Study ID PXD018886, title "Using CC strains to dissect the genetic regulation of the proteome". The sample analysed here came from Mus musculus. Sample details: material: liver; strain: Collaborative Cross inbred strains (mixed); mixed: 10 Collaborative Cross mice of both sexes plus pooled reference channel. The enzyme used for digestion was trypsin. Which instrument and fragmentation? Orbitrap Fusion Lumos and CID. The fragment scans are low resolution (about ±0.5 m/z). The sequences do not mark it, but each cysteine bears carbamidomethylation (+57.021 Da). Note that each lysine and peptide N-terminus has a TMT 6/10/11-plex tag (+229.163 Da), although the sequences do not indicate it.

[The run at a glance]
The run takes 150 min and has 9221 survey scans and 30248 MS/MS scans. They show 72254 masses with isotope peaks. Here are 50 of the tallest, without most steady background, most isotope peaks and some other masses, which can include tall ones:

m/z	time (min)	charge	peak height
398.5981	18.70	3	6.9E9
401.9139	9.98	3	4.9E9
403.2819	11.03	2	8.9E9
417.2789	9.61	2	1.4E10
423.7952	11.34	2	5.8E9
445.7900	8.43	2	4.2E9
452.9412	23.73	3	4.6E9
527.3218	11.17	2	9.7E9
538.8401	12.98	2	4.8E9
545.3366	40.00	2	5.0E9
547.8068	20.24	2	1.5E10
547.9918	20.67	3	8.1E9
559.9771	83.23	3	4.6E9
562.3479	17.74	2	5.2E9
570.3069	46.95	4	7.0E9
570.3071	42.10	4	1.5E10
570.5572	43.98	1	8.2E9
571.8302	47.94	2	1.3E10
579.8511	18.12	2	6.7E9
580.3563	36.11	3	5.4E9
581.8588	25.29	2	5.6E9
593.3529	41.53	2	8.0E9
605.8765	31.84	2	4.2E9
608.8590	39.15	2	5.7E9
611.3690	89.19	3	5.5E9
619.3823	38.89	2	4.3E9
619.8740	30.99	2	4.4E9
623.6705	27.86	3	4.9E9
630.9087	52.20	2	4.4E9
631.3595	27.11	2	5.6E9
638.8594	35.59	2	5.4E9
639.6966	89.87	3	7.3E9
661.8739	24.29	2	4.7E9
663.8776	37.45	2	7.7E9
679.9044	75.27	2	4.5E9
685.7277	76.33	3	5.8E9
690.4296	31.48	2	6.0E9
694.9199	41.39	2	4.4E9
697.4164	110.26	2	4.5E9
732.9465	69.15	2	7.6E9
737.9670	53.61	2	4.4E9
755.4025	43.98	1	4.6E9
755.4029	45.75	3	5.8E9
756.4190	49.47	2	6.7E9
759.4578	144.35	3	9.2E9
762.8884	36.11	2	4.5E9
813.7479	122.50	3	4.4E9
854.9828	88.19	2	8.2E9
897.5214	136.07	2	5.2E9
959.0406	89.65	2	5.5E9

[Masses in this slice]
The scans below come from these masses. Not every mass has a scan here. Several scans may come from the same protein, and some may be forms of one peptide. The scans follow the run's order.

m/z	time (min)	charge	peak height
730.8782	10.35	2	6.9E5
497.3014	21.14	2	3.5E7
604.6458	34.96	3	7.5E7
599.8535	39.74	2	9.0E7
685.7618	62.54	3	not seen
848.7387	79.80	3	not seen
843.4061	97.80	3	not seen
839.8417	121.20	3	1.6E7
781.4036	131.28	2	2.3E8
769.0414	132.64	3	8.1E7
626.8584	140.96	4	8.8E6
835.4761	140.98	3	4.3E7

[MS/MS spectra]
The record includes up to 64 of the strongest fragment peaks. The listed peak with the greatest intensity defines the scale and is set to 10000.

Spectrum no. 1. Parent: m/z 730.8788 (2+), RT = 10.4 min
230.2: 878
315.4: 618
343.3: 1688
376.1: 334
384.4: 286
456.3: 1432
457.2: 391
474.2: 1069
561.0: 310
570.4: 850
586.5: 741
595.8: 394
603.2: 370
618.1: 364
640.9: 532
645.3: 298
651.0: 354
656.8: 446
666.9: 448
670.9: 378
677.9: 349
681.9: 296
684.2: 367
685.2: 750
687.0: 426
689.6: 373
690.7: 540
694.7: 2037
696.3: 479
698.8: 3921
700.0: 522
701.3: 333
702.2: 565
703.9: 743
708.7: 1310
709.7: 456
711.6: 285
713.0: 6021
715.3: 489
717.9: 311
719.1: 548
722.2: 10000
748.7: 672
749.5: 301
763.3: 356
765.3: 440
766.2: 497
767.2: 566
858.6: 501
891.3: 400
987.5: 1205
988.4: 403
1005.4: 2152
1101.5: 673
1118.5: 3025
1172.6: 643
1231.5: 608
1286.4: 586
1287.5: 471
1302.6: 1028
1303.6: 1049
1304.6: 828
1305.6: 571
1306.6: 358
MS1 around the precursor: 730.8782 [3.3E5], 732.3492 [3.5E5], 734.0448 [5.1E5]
Best match: IINQCENANR
Confidence: near certain, 99%
Protein: HEAT repeat-containing protein 5A (Heatr5a, Q5PRF0)
Peak identities: 474.2: y4 | 603.2: y5 | 763.3: y6 | 891.3: y7 | 1005.4: y8 | 1118.5: y9 | 343.3: b1 | 456.3: b2 | 570.4: b3 | 858.6: b5 | 987.5: b6 | 1172.6: b8 | 722.2: precursor-H2O^2

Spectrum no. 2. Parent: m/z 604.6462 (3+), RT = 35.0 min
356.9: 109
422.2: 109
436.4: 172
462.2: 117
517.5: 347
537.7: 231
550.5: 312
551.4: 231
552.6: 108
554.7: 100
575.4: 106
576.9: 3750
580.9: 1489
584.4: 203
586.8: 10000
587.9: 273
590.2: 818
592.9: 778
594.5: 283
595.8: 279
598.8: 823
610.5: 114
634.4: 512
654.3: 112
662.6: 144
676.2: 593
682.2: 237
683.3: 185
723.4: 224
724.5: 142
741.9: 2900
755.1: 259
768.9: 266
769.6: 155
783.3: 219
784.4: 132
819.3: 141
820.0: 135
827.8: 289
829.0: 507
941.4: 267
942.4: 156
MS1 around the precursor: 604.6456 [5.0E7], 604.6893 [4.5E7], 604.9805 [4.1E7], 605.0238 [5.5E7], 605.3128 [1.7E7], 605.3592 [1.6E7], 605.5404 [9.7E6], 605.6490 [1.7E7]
Best match: RPAWMGTTGYWTR
Confidence: very likely, 90%
Protein: Kynurenine 3-monooxygenase (Kmo, Q91WN4)
Peak identities: 682.2: y5 | 783.3: y6 | 941.4: y8 | 594.5: b9^2 | 768.9: b11^2 | 723.4: b4-NH3 | 598.8: precursor-H2O^3 | 784.4: y6 iso1 | 942.4: y8 iso1

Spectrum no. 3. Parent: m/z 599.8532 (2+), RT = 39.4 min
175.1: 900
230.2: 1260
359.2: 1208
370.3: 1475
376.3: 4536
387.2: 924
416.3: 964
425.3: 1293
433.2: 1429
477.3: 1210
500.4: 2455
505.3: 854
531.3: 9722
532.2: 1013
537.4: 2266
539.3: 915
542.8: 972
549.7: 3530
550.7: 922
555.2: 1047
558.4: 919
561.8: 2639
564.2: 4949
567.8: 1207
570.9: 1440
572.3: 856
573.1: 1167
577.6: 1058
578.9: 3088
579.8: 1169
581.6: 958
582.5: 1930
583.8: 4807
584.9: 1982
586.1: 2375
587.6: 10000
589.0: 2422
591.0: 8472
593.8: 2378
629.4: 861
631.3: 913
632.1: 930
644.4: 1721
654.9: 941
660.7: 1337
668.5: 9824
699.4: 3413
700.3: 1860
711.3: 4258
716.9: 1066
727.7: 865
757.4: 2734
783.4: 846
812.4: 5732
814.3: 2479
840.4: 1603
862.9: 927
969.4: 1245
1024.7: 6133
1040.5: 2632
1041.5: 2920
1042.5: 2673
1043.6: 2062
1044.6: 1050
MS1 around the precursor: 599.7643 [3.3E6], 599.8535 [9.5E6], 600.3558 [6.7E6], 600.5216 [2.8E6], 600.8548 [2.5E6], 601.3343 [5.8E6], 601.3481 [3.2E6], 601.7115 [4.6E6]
Best match: GEDILGPLR
Confidence: near certain, 98%
Protein: Methionine--tRNA ligase, cytoplasmic (Mars1, Q68FL6)
Peak identities: 175.1: y1 | 555.2: y5 | 668.5: y6 | 783.4: y7 | 416.3: b2 | 531.3: b3 | 644.4: b4 | 757.4: b5 | 814.3: b6 | 1024.7: b8 | 591.0: precursor-H2O^2 | 532.2: b3 iso1

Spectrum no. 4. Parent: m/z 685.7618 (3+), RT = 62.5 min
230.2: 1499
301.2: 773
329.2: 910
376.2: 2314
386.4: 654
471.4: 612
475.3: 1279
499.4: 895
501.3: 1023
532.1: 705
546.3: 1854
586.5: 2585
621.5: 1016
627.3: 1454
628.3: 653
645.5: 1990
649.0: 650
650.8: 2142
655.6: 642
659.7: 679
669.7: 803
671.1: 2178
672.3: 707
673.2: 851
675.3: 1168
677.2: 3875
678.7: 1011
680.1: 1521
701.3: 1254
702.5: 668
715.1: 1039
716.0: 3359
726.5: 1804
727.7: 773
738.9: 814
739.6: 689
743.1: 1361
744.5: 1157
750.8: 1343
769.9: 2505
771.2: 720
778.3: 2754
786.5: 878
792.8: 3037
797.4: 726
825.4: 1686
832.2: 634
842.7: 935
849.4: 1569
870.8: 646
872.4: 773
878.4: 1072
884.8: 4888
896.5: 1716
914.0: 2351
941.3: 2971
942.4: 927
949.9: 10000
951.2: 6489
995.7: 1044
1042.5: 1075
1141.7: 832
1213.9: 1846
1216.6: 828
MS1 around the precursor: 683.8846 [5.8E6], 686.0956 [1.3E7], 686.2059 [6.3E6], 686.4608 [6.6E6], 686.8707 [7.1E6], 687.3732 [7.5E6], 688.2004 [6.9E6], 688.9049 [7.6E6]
Best match: AAETVLKQQGVLALR
Confidence: near certain, 99%
Protein: Methionine--tRNA ligase, cytoplasmic (Mars1, Q68FL6)
Peak identities: 621.5: y9^2 | 778.3: y12^2 | 842.7: y13^2 | 878.4: y14^2 | 301.2: b1 | 501.3: b3 | 701.3: b5 | 586.5: b7^2 | 650.8: b8^2 | 743.1: b10^2 | 792.8: b11^2 | 849.4: b12^2 | 884.8: b13^2 | 941.3: b14^2 | 739.6: y7-NH3 | 786.5: a6 | 680.1: precursor-H2O^3

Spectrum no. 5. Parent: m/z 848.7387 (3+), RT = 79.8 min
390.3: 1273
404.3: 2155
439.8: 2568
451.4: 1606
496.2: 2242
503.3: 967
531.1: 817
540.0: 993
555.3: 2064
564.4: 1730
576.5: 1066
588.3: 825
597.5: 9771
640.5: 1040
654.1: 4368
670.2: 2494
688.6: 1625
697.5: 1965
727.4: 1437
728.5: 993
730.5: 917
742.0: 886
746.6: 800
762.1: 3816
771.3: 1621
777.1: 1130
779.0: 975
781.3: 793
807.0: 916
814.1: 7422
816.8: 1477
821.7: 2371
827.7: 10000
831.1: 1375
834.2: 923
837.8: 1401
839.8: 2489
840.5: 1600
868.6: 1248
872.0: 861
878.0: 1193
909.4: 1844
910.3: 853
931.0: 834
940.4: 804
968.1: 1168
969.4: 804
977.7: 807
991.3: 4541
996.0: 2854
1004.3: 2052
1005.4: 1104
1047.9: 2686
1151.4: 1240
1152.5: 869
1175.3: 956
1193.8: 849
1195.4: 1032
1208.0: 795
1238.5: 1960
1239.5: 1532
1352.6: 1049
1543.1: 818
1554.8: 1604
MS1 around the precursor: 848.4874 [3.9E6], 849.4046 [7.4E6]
Best match: IPDDHAISDLSM[+15.9949]YNYIEM[+15.9949]R
Confidence: near certain, 99%
Protein: Kynurenine 3-monooxygenase (Kmo, Q91WN4)
Peak identities: 564.4: y4 | 727.4: y5 | 1004.3: y7 | 1151.4: y8 | 1238.5: y9 | 777.1: y12^2 | 834.2: y13^2 | 555.3: b3 | 670.2: b4 | 404.3: b5^2 | 439.8: b6^2 | 496.2: b7^2 | 540.0: b8^2 | 597.5: b9^2 | 654.1: b10^2 | 697.5: b11^2 | 771.3: b12^2 | 909.4: b14^2 | 1047.9: b16^2 | 588.3: b9-H2O^2 | 762.1: b12-H2O^2 | 991.3: b15^2 or b7 | 1005.4: y7 iso1 | 1152.5: y8 iso1 | 1239.5: y9 iso1

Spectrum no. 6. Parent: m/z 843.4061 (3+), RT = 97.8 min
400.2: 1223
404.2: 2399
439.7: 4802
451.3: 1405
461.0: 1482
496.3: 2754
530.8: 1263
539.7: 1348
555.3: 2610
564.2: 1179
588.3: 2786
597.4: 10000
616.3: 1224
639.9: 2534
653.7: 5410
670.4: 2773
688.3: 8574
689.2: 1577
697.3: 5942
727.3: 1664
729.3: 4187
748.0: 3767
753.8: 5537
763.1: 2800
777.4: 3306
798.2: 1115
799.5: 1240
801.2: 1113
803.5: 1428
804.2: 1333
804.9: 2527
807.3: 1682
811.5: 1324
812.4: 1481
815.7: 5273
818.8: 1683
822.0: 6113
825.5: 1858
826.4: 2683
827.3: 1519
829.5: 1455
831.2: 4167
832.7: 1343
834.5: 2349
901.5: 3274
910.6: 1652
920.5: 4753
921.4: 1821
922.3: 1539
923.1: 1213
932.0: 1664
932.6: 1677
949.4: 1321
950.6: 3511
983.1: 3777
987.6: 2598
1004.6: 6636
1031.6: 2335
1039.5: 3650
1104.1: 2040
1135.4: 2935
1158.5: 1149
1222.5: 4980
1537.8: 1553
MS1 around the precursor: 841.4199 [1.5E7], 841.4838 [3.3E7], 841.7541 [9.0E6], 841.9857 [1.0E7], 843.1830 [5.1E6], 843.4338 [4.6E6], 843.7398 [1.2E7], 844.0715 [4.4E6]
Compared with scan 5, the neutral mass is about 16.00 Da lighter. Shared peaks include scan 5's b6^2, b7^2, b8^2, b9^2, b10^2, y4, y5 and y7. Moved by the same mass, divided by the ion's charge: scan 5's b12^2 to 763.1, b14^2 to 901.5, b16^2 to 1039.5, y8 to 1135.4, y9 to 1222.5.
Best match: IPDDHAISDLSMYNYIEM[+15.9949]R
Confidence: near certain, 99%
Protein: Kynurenine 3-monooxygenase (Kmo, Q91WN4)
Peak identities: 451.3: y3 | 564.2: y4 | 727.3: y5 | 1004.6: y7 | 1135.4: y8 | 1222.5: y9 | 1537.8: y12 | 987.6: y16^2 | 729.3: y18^3 | 555.3: b3 | 670.4: b4 | 807.3: b5 | 404.2: b5^2 | 439.7: b6^2 | 496.3: b7^2 | 539.7: b8^2 | 597.4: b9^2 | 653.7: b10^2 | 763.1: b12^2 | 901.5: b14^2 | 983.1: b15^2 | 1039.5: b16^2 | 1104.1: b17^2 | 588.3: b9-H2O^2 | 688.3: b11-H2O^2 | 753.8: b12-H2O^2 | 697.3: b11^2 or y17^3

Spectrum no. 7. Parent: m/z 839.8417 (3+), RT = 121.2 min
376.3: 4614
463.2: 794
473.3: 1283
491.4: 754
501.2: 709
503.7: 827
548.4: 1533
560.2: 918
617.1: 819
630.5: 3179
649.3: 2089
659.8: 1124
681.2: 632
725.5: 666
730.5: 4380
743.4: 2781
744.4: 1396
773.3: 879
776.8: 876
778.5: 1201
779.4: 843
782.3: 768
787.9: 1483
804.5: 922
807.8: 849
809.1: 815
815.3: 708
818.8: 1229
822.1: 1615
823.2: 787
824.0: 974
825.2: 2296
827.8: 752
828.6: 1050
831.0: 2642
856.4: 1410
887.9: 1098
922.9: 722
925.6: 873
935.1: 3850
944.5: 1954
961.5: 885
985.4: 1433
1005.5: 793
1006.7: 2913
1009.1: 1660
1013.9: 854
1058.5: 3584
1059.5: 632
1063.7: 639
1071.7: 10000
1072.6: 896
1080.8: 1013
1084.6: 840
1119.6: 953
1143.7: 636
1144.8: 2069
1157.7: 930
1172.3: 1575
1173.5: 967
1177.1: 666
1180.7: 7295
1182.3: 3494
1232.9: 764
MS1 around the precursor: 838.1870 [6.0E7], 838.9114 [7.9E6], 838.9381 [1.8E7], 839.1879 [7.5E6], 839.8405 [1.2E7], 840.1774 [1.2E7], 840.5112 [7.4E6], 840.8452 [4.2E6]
Best match: GTIEILSDVQLIKTGDK
Confidence: near certain, 99%
Protein: Large ribosomal subunit protein uL10 (Rplp0, P14869)
Peak identities: 376.3: y1 | 491.4: y2 | 548.4: y3 | 649.3: y4 | 1006.7: y5 | 1119.6: y6 | 1232.9: y7 | 617.1: y7^2 | 681.2: y8^2 | 730.5: y9^2 | 787.9: y10^2 | 887.9: y12^2 | 944.5: y13^2 | 1009.1: y14^2 | 501.2: b3 | 630.5: b4 | 743.4: b5 | 856.4: b6 | 1058.5: b8 | 1157.7: b9 | 935.1: b13^2 | 1071.7: b16^2 | 725.5: b5-H2O | 925.6: b7-H2O | 828.6: a6 | 473.3: a3 or y2-H2O | 744.4: b5 iso1 | 1059.5: b8 iso1

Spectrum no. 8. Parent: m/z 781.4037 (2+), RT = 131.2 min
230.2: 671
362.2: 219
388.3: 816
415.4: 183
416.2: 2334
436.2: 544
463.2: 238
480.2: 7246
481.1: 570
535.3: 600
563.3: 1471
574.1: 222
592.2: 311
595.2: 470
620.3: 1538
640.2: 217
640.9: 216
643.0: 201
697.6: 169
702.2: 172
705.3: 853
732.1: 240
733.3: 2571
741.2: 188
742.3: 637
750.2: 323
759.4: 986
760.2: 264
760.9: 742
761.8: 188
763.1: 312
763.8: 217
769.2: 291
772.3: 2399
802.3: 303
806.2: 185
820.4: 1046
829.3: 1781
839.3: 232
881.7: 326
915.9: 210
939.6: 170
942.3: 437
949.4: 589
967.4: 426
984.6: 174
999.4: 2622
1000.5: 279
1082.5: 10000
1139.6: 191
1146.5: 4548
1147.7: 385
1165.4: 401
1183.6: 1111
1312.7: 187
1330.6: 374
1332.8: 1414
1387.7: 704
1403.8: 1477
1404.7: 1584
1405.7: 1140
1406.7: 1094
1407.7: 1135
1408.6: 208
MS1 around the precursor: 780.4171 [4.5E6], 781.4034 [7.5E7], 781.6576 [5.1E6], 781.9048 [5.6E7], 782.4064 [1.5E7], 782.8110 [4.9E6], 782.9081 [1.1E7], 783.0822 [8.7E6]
Best match: WFGISFDTFGR
Confidence: near certain, 99%
Protein: Methionine--tRNA ligase, cytoplasmic (Mars1, Q68FL6)
Peak identities: 480.2: y4 | 595.2: y5 | 742.3: y6 | 829.3: y7 | 999.4: y9 | 1146.5: y10 | 416.2: b1 | 563.3: b2 | 620.3: b3 | 733.3: b4 | 820.4: b5 | 967.4: b6 | 1082.5: b7 | 1183.6: b8 | 1330.6: b9 | 1387.7: b10 | 362.2: y3-NH3 | 463.2: y4-NH3 | 949.4: b6-H2O | 1312.7: b9-H2O | 388.3: a1 | 535.3: a2 | 592.2: a3 | 705.3: a4 | 772.3: precursor-H2O^2 | 481.1: y4 iso1 | 1000.5: y9 iso1

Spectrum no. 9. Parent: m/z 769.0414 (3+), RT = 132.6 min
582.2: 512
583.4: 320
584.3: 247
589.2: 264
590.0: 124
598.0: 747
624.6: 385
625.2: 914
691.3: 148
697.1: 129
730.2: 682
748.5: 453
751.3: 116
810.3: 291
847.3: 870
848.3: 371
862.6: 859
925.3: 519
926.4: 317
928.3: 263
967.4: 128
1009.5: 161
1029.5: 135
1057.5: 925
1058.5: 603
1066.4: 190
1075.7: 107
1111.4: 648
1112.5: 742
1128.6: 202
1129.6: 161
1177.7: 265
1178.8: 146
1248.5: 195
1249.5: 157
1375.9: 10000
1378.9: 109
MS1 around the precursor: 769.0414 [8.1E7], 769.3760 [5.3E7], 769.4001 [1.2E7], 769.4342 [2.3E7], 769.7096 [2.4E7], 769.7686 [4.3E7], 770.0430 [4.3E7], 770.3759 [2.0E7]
Best match: MNWGEPIHWDLDMYIR
Confidence: near certain, 99%
Protein: NADH dehydrogenase [ubiquinone] 1 beta subcomplex subunit 8, mitochondrial (Ndufb8, Q9D6J5)
Peak identities: 582.2: y4 | 810.3: y6 | 925.3: y7 | 1111.4: y8 | 1248.5: y9 | 625.2: y9^2 | 730.2: y11^2 | 847.3: b5 | 1057.5: b7 | 598.0: b8^2 | 748.5: b10^2 | 862.6: b12^2 | 848.3: b5 iso1 | 1058.5: b7 iso1 | 1249.5: y9 iso1

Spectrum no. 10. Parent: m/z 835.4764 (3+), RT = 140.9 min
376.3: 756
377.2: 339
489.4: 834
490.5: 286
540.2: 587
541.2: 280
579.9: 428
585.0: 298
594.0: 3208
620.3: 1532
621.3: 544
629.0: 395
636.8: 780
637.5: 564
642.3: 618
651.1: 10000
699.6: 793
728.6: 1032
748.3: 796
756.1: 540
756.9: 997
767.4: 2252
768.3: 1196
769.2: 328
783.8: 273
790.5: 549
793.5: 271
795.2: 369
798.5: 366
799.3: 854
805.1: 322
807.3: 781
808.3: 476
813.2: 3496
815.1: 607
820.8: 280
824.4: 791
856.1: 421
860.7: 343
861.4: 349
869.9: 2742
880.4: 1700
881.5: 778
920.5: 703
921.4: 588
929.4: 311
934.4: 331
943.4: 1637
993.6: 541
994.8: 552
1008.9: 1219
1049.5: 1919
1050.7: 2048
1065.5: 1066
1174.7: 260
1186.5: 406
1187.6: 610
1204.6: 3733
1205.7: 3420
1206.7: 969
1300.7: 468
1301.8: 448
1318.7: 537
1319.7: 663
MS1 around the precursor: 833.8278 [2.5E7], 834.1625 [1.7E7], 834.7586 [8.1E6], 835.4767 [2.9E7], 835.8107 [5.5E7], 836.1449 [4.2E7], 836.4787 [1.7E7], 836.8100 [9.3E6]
Best match: FYPGLLEHNPNLLFMLK
Confidence: near certain, 99%
Protein: Ran-binding protein 10 (Ranbp10, Q6VN19)
Peak identities: 376.3: y1 | 489.4: y2 | 620.3: y3 | 767.4: y4 | 880.4: y5 | 993.6: y6 | 1204.6: y8 | 1318.7: y9 | 728.6: y10^2 | 540.2: b2 | 920.5: b6 | 1049.5: b7 | 1186.5: b8 | 594.0: b8^2 | 651.1: b9^2 | 813.2: b12^2 | 869.9: b13^2 | 943.4: b14^2 | 1008.9: b15^2 | 1065.5: b16^2 | 1187.6: y8-NH3 | 490.5: y2 iso1 | 541.2: b2 iso1 | 621.3: y3 iso1 | 768.3: y4 iso1 | 881.5: y5 iso1 | 1205.7: y8 iso1

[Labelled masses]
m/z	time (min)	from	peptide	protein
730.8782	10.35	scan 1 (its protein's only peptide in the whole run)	IINQCENANR	Heatr5a (rests on one peptide)
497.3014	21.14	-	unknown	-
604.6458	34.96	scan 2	RPAWMGTTGYWTR	Kmo
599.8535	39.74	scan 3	GEDILGPLR	Mars1
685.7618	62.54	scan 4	AAETVLKQQGVLALR	Mars1
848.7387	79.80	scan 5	IPDDHAISDLSM[+15.9949]YNYIEM[+15.9949]R	Kmo
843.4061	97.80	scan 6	IPDDHAISDLSMYNYIEM[+15.9949]R	Kmo
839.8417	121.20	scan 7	GTIEILSDVQLIKTGDK	Rplp0
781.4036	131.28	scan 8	WFGISFDTFGR	Mars1
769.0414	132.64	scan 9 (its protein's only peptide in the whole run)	MNWGEPIHWDLDMYIR	Ndufb8 (rests on one peptide)
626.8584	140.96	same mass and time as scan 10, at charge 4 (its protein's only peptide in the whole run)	FYPGLLEHNPNLLFMLK	Ranbp10 (rests on one peptide)
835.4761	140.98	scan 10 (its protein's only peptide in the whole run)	FYPGLLEHNPNLLFMLK	Ranbp10 (rests on one peptide)

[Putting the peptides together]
- Scans 2, 5 and 6: 2 peptides of Kynurenine 3-monooxygenase (Kmo, Q91WN4). These scans cover residues 350-368 and 455-467 of its 479 residues.
- Scans 3, 4 and 8: 3 peptides of Methionine--tRNA ligase, cytoplasmic (Mars1, Q68FL6). These scans cover residues 110-118, 185-199 and 348-358 of its 902 residues.